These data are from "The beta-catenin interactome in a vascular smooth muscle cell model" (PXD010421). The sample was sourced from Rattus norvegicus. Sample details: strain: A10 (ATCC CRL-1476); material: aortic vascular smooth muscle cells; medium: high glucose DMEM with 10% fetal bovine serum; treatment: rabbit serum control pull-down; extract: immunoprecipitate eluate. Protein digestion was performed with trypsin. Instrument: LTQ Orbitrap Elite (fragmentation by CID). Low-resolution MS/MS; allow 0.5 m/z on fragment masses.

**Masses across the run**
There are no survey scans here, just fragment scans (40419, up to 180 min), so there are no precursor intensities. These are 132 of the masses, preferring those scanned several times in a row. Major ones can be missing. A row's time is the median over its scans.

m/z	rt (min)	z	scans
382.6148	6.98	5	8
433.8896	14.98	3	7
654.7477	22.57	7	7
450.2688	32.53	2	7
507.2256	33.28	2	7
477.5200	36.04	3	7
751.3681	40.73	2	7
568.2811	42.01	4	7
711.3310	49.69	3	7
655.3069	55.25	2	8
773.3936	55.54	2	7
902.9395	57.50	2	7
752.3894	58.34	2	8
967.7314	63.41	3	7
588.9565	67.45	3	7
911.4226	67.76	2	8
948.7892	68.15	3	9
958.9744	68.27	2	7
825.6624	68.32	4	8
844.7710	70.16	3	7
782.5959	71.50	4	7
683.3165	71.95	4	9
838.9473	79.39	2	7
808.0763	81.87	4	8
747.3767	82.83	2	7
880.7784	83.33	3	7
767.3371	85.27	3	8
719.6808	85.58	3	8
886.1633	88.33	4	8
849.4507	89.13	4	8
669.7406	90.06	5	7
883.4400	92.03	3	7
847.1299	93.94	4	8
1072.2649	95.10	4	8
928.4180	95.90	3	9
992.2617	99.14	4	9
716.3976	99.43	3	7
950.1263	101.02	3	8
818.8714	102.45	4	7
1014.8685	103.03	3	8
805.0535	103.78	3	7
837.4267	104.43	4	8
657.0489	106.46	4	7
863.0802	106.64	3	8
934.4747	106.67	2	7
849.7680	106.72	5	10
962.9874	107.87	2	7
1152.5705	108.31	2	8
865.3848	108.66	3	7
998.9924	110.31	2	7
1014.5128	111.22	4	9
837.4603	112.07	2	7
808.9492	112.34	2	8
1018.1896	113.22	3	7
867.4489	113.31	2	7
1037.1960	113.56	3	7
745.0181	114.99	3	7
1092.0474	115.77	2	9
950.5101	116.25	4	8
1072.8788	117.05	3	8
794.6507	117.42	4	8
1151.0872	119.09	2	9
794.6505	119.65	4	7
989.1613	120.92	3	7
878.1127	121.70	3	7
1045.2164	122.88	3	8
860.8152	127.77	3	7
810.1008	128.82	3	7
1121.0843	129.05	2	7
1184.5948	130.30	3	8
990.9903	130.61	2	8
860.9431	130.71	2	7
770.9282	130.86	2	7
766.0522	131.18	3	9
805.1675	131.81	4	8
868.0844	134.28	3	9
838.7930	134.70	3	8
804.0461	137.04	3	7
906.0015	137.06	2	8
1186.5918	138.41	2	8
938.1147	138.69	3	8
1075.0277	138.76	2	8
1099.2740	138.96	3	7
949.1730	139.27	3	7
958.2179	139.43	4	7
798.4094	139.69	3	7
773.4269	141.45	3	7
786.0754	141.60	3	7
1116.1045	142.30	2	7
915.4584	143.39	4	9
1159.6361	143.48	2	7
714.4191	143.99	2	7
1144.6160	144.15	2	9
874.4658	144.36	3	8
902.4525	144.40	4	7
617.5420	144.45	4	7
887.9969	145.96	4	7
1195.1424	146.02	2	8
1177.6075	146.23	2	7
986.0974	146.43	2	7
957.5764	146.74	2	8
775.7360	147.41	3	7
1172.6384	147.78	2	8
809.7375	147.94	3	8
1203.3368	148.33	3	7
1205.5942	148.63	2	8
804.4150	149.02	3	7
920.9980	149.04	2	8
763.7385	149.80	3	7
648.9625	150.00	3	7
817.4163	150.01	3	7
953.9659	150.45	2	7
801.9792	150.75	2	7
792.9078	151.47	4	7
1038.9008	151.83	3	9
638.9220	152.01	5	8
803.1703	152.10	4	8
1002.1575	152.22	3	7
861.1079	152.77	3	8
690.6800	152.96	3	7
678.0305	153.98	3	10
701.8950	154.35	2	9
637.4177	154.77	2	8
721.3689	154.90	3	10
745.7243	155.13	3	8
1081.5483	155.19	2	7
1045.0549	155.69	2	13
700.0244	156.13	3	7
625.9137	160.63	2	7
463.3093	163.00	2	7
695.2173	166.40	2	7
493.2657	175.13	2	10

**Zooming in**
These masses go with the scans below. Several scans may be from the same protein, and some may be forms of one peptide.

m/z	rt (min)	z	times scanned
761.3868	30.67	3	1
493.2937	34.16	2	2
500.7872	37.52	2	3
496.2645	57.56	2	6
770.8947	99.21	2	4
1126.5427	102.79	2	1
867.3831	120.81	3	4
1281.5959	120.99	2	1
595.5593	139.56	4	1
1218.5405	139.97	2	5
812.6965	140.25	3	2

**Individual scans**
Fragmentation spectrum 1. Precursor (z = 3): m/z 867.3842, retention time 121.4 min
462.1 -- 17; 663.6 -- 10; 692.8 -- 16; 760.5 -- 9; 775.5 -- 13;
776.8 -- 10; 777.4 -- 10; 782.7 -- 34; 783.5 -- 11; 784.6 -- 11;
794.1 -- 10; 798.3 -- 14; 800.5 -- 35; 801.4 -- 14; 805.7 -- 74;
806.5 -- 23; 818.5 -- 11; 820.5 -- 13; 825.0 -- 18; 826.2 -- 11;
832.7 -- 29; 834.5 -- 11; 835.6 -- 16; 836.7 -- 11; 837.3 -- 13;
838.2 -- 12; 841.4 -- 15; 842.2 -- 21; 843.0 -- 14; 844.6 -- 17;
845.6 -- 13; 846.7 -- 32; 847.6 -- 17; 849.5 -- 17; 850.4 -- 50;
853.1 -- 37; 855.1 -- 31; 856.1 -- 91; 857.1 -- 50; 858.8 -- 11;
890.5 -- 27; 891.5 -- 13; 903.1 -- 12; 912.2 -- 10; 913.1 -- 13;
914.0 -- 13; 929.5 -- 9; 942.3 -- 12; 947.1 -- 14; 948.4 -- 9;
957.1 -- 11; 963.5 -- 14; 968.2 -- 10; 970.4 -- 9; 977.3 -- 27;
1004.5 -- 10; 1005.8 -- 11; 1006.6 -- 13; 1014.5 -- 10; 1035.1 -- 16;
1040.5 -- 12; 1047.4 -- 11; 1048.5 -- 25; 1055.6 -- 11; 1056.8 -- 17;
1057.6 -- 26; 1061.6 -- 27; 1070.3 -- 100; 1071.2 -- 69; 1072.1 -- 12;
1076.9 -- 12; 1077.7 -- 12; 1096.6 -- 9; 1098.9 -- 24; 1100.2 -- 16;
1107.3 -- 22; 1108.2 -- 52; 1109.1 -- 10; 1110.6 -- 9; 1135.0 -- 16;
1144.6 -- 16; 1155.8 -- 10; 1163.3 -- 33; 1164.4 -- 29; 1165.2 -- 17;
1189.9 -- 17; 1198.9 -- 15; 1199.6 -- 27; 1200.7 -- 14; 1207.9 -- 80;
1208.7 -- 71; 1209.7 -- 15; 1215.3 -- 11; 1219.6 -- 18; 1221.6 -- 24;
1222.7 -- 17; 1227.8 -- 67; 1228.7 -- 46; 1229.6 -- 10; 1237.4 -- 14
What it could be:
1. SVSLTC(+57.02)MINGFYPSDISVEWEK, carrying a calcium ion in place of two protons (+37.947 Da) at an undetermined site (prob. 0.90)
Ion assignments: y(3) = 462.1; y(6) = 777.4; y(14)++ = 855.1; b(15)++ = 856.1; y(7) = 890.5; y(7) isotope = 891.5; b(9) = 1006.6; b(19)++ = 1070.3; b(20)++ = 1163.3; y(20)++ = 1207.9; b(21)++ = 1227.8

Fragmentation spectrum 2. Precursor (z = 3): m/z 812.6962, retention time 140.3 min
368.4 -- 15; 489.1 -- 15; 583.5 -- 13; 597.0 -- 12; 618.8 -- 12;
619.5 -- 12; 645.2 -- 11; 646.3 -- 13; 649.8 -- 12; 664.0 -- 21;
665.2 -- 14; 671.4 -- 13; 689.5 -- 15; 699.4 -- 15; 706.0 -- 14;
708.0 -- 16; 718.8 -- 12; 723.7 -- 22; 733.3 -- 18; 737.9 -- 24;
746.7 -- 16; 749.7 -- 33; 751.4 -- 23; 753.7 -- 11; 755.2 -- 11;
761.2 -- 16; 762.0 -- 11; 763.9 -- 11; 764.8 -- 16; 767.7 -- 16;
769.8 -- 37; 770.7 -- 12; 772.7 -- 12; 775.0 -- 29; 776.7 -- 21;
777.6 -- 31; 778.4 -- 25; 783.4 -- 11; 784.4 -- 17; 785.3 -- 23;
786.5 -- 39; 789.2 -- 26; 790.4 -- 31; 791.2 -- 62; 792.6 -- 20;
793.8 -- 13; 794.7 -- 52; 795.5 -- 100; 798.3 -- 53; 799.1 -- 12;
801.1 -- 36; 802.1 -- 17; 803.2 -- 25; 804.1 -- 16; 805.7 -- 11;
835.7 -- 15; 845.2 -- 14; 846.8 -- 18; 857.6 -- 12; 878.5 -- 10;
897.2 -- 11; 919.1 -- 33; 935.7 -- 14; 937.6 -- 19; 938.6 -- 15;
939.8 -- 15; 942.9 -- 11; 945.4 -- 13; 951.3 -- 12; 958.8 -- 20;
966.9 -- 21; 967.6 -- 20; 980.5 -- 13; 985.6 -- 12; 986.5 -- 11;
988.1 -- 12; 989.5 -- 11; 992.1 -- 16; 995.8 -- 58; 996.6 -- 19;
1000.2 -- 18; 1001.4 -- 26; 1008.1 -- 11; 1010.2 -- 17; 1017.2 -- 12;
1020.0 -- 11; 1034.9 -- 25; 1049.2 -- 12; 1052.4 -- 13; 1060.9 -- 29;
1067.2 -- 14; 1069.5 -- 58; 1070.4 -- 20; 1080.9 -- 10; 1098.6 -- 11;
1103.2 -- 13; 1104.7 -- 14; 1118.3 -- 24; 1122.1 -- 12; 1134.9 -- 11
What it could be:
1. (+42.01)-ADAFGDELFSVFEDDSTTAAGTK (prob. 0.90)
From: Exosome RNA helicase MTR4 (Mtrex, A0A8I5ZXU0)
Ion assignments: y(13)++ or b(12)++ = 671.4; y(19)++ or b(18)++ = 995.8; y(21)++ = 1104.7

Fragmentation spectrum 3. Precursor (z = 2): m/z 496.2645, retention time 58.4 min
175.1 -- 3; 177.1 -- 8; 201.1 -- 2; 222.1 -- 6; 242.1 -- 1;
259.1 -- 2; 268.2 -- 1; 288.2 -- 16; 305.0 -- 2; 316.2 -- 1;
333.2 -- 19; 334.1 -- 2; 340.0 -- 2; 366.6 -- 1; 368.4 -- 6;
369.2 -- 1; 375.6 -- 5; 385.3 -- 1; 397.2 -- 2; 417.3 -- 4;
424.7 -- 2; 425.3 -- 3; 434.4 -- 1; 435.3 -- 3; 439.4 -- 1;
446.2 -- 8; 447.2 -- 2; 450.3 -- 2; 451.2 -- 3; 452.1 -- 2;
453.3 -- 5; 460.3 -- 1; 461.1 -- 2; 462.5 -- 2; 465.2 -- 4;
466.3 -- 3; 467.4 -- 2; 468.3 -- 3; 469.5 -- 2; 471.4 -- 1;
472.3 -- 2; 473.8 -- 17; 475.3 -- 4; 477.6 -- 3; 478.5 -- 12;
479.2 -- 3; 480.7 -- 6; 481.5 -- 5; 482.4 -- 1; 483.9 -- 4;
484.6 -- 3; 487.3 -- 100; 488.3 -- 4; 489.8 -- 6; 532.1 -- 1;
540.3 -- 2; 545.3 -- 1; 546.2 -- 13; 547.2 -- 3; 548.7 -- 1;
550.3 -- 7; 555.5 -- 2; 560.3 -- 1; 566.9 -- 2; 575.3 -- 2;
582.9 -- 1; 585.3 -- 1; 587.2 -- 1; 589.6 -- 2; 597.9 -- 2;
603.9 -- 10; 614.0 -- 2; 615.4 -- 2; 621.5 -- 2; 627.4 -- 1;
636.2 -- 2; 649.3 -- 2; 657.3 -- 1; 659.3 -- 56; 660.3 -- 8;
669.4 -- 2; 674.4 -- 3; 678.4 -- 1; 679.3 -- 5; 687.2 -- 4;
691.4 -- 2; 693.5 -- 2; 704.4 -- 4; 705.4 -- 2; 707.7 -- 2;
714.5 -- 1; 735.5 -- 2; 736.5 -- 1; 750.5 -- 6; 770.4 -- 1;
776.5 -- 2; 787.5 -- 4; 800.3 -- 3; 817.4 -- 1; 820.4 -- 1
What it could be:
1. (+57.02)-FQLEELR (prob. 0.85)
From: Ataxin 2-like (Atxn2l, A0A0G2JYE0)
Ion assignments: y(1) = 175.1; a(1) = 177.1; y(2) = 288.2; b(2) = 333.2; y(3) = 417.3; b(3) = 446.2; b(3) isotope = 447.2; p-H2O++ = 487.3; y(4) = 546.2; y(4) isotope = 547.2; y(5) = 659.3; y(5) isotope = 660.3; b(5) = 704.4; b(5) isotope = 705.4; y(6) = 787.5; b(6)-NH3 = 800.3

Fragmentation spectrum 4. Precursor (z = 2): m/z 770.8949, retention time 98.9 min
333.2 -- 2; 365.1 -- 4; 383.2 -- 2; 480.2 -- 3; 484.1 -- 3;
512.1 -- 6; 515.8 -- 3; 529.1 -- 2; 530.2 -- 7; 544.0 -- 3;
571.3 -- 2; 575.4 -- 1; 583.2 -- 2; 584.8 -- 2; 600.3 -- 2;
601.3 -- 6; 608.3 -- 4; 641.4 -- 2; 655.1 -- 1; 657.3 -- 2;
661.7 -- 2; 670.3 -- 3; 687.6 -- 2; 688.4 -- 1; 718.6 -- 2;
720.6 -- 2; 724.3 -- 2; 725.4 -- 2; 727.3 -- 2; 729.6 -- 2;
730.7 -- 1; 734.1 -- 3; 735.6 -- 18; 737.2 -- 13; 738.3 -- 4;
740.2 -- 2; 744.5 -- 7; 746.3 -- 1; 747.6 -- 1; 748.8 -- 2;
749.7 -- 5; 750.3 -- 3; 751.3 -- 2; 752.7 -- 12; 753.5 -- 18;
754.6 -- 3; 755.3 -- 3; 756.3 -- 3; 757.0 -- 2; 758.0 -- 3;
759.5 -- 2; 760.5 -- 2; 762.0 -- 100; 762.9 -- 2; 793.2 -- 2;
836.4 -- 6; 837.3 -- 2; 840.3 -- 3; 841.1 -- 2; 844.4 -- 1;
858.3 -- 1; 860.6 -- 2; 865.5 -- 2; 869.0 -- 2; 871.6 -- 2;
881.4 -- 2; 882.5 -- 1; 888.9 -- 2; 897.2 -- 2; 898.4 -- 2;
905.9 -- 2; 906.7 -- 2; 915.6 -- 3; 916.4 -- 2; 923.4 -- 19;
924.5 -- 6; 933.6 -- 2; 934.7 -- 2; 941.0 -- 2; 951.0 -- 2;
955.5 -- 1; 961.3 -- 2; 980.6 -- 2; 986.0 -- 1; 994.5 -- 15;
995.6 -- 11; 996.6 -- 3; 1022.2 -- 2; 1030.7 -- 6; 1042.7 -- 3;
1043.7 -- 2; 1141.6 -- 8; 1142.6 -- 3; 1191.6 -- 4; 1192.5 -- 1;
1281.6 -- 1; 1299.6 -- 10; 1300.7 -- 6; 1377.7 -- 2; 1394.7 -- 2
What it could be:
1. QIGTFASVEQFWK (prob. 0.99)
From: Cholinergic receptor nicotinic gamma subunit (Eif4e2, A0A0G2K933)
Ion assignments: b(4)-NH3 = 383.2; y(3) = 480.2; b(5)-NH3 = 530.2; b(6)-NH3 = 601.3; y(4) = 608.3; y(5) = 737.2; y(5) isotope = 738.3; p-H2O++ = 762.0; y(6) = 836.4; y(6) isotope = 837.3; y(7) = 923.4; y(7) isotope = 924.5; y(8) = 994.5; y(8) isotope = 995.6; y(9) = 1141.6; y(9) isotope = 1142.6; b(11)-NH3 = 1191.6; b(11)-NH3 isotope = 1192.5; y(11) = 1299.6; y(11) isotope = 1300.7

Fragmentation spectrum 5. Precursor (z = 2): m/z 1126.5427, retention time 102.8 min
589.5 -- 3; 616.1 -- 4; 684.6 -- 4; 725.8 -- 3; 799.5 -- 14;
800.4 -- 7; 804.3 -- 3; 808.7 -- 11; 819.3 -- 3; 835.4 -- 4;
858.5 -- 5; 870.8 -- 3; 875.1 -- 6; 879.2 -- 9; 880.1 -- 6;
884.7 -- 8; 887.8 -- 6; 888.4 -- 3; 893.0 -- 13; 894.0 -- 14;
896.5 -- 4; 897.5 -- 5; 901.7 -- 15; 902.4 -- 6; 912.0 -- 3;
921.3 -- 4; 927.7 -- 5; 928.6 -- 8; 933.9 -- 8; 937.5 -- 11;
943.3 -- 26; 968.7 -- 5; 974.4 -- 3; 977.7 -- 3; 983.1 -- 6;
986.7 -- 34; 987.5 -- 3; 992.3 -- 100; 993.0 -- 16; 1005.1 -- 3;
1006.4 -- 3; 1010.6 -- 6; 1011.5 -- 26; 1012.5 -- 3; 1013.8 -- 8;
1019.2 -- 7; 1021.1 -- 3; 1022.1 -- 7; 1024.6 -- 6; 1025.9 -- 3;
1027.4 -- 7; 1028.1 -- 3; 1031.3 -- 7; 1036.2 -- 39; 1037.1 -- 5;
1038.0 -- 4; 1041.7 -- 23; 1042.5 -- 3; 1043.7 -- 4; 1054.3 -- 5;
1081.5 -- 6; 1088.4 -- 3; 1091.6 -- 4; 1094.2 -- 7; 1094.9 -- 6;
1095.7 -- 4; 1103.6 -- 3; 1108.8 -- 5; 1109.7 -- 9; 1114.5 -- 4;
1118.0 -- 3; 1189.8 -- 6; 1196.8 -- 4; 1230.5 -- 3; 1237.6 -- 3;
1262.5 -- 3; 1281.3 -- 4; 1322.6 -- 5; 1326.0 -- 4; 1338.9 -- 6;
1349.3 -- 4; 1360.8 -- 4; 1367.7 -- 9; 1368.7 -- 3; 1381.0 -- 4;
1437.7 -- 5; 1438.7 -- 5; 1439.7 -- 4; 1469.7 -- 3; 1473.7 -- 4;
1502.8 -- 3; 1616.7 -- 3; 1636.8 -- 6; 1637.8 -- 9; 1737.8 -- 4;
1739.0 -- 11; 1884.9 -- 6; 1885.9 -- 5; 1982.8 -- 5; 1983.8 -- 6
What it could be:
1. AVVPGPAEHPLQYNYTFWY (prob. 0.99)
From: Cholinergic receptor nicotinic gamma subunit (Eif4e2, A0A0G2K933)
Ion assignments: b(9) = 858.5; b(10)-H2O = 937.5; y(15)++ or b(17)++ = 943.3; y(16)++ = 992.3; b(18)++ = 1036.2; y(17)++ = 1041.7; b(12) = 1196.8; b(14) = 1473.7; b(15) = 1636.8; b(16) = 1737.8; b(17) = 1884.9; y(16) = 1982.8; y(16) isotope = 1983.8

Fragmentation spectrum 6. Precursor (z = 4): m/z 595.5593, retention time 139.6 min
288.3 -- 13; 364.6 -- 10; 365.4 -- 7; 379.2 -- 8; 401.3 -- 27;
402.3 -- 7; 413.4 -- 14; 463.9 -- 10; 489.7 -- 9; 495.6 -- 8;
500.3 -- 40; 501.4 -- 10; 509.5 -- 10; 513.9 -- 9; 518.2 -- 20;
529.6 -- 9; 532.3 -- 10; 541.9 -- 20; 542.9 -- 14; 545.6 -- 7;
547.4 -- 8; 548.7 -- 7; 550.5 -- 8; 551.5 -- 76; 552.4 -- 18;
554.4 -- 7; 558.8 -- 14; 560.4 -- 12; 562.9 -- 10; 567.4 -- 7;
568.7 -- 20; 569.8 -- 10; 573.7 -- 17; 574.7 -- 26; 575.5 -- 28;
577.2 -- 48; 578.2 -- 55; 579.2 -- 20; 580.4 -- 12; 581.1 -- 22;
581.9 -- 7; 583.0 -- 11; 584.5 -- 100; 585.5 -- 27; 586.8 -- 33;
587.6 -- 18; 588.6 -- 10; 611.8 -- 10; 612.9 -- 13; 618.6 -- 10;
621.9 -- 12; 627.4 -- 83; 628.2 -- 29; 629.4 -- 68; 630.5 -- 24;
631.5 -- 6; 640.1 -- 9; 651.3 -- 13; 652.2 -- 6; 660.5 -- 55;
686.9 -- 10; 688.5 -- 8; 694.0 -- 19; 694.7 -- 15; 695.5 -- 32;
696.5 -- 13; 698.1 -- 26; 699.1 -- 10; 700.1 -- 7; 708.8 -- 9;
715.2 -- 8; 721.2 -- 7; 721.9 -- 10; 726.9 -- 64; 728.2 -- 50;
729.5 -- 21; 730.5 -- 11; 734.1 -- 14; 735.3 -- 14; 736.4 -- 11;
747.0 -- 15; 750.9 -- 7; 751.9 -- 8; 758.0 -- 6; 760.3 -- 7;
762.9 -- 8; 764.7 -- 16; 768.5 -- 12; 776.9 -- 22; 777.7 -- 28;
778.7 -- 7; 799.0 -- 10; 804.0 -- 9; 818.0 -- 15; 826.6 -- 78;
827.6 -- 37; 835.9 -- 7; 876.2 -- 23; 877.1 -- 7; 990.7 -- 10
What it could be:
1. SNVKPNSGELDPLYVVEVLLR + a calcium ion in place of two protons (+37.947 Da) (site open) (prob. 0.90)
From: Exosome RNA helicase MTR4 (Mtrex, A0A8I5ZXU0)
Ion assignments: y(2) = 288.3; y(3) = 401.3; y(3) isotope = 402.3; y(4) = 500.3; y(4) isotope = 501.4; b(10)++ = 513.9; y(5) = 629.4; y(5) isotope = 630.5; b(13)++ = 695.5; y(19)+++ = 726.9; y(6) = 728.2; y(12)++ = 734.1; b(14)++ = 776.9; b(15)++ = 826.6; b(16)++ = 876.2; y(8) = 990.7

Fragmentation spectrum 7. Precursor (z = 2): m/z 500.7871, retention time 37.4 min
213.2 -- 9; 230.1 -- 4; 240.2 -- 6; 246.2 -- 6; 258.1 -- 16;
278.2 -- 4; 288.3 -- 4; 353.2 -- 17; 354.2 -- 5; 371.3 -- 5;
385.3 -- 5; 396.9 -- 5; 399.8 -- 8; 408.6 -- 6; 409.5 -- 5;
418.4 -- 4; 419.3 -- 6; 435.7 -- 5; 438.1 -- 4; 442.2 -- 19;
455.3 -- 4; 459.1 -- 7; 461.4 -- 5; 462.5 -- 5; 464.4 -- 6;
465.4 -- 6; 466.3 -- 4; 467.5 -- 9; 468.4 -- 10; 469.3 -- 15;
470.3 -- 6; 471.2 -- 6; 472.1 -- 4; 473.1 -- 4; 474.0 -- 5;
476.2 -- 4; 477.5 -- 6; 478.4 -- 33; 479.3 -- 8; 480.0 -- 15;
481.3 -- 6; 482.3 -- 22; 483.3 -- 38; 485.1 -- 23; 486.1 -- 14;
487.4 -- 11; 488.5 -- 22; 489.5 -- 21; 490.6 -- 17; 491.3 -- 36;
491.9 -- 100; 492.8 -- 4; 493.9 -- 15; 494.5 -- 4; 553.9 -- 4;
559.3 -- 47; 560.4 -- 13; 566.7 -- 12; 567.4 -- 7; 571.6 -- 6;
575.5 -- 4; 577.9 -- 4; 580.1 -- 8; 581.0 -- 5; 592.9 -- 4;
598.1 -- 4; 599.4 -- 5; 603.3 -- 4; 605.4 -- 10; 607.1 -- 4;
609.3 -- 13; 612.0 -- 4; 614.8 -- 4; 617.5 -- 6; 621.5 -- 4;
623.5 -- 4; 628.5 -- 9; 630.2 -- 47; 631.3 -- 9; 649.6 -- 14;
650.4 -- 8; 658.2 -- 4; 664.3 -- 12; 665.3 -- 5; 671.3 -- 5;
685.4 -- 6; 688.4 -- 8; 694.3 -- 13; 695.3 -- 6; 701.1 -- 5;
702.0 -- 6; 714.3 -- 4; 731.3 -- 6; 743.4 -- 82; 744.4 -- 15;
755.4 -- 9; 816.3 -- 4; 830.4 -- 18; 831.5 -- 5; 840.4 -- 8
What it could be:
1. (+57.02)-LSLAPTDVK (prob. 0.75)
From: Ataxin 2-like (Atxn2l, A0A0G2JYE0), if the peptide is right
Ion assignments: a(2) = 230.1; b(2)-H2O = 240.2; y(2) = 246.2; b(2) = 258.1; b(3)-H2O = 353.2; b(3)-H2O isotope = 354.2; b(3) = 371.3; b(4) = 442.2; p-H2O++ = 491.9; y(5) = 559.3; y(5) isotope = 560.4; y(6) = 630.2; y(6) isotope = 631.3; y(7) = 743.4; y(7) isotope = 744.4; b(7) = 755.4; y(8) = 830.4; y(8) isotope = 831.5

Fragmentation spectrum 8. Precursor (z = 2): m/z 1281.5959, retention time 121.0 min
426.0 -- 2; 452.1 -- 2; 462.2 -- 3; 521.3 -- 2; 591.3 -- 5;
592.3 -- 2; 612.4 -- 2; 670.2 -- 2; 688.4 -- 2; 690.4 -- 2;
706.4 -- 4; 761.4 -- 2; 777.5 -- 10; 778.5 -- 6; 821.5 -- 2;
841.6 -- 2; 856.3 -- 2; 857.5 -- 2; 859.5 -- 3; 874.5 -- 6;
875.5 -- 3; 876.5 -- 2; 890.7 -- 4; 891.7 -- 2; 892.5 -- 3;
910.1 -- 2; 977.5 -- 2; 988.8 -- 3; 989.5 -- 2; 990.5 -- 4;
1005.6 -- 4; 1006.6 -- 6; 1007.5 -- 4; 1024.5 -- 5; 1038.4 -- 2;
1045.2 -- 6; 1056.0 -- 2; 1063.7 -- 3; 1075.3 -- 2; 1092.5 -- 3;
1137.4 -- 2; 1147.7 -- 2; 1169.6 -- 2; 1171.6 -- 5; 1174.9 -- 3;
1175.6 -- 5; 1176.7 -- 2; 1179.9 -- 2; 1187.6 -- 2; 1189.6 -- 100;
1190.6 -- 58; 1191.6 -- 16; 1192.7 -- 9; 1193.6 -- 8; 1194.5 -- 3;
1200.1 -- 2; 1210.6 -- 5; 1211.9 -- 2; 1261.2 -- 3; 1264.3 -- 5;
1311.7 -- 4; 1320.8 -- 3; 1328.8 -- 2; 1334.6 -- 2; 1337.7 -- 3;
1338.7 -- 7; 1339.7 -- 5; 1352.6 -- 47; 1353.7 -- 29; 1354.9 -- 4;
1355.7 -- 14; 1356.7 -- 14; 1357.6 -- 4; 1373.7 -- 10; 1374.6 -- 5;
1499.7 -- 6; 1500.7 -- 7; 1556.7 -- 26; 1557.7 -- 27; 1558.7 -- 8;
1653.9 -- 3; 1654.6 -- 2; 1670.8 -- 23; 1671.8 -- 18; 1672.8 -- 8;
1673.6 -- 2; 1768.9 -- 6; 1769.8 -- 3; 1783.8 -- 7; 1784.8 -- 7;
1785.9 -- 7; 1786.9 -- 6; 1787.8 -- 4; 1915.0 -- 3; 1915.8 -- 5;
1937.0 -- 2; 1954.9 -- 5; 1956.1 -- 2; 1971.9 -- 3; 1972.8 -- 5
Relative to scan 1, the neutral mass is about 37.95 Da lighter. The peaks in common include scan 1's b(9), y(3) and y(6).
What it could be:
1. SVSLTC(+57.02)MINGFYPSDISVEWEK (prob. 0.99)
Ion assignments: y(3) = 462.2; y(4) = 591.3; y(4) isotope = 592.3; y(5) = 690.4; b(7)-H2O = 761.4; y(6) = 777.5; y(6) isotope = 778.5; b(8)-H2O = 874.5; b(8)-H2O isotope = 875.5; y(8) = 1005.6; b(9) = 1006.6; b(9) isotope = 1007.5; y(9) = 1092.5; y(10)-H2O = 1171.6; y(10) = 1189.6; y(10) isotope = 1190.6; b(11) = 1210.6; y(11)-H2O = 1334.6; y(11) = 1352.6; y(11) isotope = 1353.7; b(12)-H2O = 1355.7; b(12)-H2O isotope = 1356.7; b(12) = 1373.7; b(12) isotope = 1374.6; y(12) = 1499.7; y(12) isotope = 1500.7; y(13) = 1556.7; y(14) = 1670.8; y(14) isotope = 1671.8; b(16)-NH3 = 1768.9; b(16)-NH3 isotope = 1769.8; y(15) = 1783.8; y(15) isotope = 1784.8; y(16) = 1915.0; b(18)-NH3 = 1954.9; b(18)-NH3 isotope = 1956.1; b(18) = 1971.9

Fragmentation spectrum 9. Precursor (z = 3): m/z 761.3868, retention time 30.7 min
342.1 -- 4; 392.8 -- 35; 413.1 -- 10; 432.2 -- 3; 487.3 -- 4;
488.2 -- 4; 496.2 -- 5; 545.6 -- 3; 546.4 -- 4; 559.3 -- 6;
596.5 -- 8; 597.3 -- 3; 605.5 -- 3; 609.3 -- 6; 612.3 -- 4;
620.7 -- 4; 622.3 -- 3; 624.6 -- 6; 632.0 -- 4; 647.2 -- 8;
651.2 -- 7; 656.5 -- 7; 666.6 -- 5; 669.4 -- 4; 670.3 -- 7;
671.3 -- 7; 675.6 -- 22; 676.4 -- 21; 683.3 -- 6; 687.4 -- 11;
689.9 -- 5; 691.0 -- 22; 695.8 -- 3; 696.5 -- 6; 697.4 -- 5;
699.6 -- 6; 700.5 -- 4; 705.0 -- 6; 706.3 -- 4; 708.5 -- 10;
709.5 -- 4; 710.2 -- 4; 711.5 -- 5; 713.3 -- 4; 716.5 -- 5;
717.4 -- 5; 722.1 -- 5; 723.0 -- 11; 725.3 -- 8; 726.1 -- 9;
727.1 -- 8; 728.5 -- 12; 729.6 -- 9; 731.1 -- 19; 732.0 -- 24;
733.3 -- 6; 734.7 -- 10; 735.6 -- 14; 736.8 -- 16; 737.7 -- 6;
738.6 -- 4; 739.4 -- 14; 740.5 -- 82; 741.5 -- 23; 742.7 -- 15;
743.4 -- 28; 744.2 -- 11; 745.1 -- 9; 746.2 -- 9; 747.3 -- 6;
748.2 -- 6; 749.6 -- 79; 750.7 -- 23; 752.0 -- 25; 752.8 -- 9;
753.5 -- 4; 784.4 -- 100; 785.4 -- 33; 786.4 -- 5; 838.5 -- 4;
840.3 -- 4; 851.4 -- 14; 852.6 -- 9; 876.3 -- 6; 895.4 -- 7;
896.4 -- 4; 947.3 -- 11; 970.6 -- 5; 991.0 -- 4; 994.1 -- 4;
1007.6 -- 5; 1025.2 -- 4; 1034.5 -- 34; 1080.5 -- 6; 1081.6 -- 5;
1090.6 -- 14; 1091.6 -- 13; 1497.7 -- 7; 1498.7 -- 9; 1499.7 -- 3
What it could be:
1. TLSSPNN(+0.98)RPSGEASVPPTSAVGR (prob. 0.45)
2. TLSSPN(+0.98)NRPSGEASVPPTSAVGR (prob. 0.20)
3. TLSSPNNRPSGEASVPPTSAVGR at M+1 (prob. 0.05)
From: Ataxin 2-like (Atxn2l, A0A0G2JYE0), if the peptide is right
Ion assignments (best match): y(8)++ = 392.8; y(7)-H2O = 669.4; y(7) = 687.4; b(15)++ = 749.6; y(8) = 784.4; y(8) isotope = 785.4; y(19)++ = 947.3; y(10) = 970.6; y(20)++ = 991.0; y(21)++ = 1034.5; b(15) = 1498.7; b(15) isotope = 1499.7

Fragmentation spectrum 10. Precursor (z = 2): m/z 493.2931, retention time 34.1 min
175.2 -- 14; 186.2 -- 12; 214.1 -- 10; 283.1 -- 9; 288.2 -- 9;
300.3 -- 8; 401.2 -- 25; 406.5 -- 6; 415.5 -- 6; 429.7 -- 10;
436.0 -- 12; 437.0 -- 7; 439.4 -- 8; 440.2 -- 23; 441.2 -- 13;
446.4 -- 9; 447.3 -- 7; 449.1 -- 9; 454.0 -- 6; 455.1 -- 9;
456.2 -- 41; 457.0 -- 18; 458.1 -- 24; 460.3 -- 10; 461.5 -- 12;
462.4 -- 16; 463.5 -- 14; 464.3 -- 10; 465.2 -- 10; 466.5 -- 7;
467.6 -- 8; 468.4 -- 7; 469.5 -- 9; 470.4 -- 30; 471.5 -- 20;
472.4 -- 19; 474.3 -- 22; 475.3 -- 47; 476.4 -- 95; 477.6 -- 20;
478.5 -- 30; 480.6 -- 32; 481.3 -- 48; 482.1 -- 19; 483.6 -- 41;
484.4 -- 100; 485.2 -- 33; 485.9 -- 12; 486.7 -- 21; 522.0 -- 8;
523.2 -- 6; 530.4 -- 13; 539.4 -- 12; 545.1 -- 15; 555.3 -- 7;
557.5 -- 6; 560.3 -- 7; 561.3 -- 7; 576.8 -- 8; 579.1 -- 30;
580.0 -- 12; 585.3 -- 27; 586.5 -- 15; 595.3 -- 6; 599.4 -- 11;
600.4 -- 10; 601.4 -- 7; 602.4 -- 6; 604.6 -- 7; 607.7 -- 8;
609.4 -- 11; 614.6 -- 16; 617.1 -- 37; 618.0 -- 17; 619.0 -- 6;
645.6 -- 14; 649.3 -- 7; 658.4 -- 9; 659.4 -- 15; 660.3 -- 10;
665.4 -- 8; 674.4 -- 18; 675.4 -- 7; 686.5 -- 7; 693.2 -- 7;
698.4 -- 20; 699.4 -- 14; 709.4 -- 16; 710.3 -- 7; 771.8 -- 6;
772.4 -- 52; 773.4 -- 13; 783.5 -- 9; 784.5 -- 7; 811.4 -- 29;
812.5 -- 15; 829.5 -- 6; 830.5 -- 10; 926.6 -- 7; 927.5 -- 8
What it could be:
1. (+57.02)-RLEELLR (prob. 0.65)
From: Exosome RNA helicase MTR4 (Mtrex, A0A8I5ZXU0), if the peptide is right
Ion assignments: y(1) = 175.2; a(1) = 186.2; b(1) = 214.1; y(2) = 288.2; y(3) = 401.2; b(3) = 456.2; p-H2O++ = 484.4; y(4) = 530.4; b(4) = 585.3; y(5) = 659.4; b(5) = 698.4; y(6) = 772.4; y(6) isotope = 773.4; b(6) = 811.4; b(6) isotope = 812.5

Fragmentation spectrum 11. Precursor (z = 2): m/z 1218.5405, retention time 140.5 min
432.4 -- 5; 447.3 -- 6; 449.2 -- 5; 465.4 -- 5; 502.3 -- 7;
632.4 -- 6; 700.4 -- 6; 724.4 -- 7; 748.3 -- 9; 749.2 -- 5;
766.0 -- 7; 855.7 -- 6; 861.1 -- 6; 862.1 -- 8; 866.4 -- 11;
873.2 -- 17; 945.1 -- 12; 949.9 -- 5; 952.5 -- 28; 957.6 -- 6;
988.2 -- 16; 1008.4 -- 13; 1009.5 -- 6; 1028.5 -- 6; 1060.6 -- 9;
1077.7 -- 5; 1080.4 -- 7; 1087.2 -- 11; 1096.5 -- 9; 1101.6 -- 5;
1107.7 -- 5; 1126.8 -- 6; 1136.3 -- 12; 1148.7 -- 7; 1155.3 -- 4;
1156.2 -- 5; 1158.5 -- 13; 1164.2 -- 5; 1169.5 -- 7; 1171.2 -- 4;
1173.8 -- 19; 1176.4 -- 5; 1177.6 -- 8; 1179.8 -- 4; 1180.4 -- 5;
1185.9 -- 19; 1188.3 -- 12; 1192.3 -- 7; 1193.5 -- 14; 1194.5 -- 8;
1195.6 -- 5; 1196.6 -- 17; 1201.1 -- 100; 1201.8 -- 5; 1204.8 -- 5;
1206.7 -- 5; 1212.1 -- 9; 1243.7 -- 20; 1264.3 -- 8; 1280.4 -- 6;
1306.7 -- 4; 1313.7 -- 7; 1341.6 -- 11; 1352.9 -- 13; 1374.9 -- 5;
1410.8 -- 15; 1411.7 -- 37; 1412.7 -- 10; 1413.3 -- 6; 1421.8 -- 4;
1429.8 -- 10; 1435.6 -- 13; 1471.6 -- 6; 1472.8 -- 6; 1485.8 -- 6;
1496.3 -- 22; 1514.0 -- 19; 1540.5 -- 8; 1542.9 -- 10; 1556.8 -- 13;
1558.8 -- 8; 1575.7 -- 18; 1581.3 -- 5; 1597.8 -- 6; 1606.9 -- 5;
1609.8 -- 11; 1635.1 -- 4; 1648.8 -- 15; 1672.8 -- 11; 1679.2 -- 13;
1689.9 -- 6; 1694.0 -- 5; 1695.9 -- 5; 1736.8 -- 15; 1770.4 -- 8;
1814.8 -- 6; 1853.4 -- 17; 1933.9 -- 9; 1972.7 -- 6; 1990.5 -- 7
What it could be:
1. (+42.01)-ADAFGDELFSVFEDDSTTAAGTK (prob. 0.90)
From: Exosome RNA helicase MTR4 (Mtrex, A0A8I5ZXU0)
Ion assignments: y(7)-NH3 = 632.4; b(7) = 748.3; b(7) isotope = 749.2; b(9) = 1008.4; b(9) isotope = 1009.5; a(12) = 1313.7; y(13) or b(12) = 1341.6; y(14)-NH3 = 1411.7; y(14)-NH3 isotope = 1412.7; y(15) = 1575.7

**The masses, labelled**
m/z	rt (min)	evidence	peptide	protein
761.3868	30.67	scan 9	TLSSPNN(+0.98)RPSGEASVPPTSAVGR (only a guess)	Atxn2l, if the peptide is right
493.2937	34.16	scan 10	(+57.02)-RLEELLR (uncertain)	Mtrex, if the peptide is right
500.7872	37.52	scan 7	(+57.02)-LSLAPTDVK (uncertain)	Atxn2l, if the peptide is right
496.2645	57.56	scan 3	(+57.02)-FQLEELR	Atxn2l
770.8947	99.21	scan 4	QIGTFASVEQFWK	Eif4e2
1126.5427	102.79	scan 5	AVVPGPAEHPLQYNYTFWY	Eif4e2
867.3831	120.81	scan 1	SVSLTC(+57.02)MINGFYPSDISVEWEK and a calcium ion in place of two protons (+37.947 Da), position not fixed by the fragments	-
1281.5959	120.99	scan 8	SVSLTC(+57.02)MINGFYPSDISVEWEK	-
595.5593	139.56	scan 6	SNVKPNSGELDPLYVVEVLLR with a calcium ion in place of two protons (+37.947 Da); the site is not settled	Mtrex
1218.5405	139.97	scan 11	(+42.01)-ADAFGDELFSVFEDDSTTAAGTK	Mtrex
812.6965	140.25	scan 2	(+42.01)-ADAFGDELFSVFEDDSTTAAGTK	Mtrex

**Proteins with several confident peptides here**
- Scans 2, 6 and 11: 2 peptides of Exosome RNA helicase MTR4 (Mtrex, A0A8I5ZXU0). These scans cover residues 2-24 and 681-701 of its 1109 residues. Scan 10 may belong here too.
- Scans 4 and 5: 2 peptides of Cholinergic receptor nicotinic gamma subunit (Eif4e2, A0A0G2K933). These scans cover residues 41-59 and 79-91 of its 231 residues.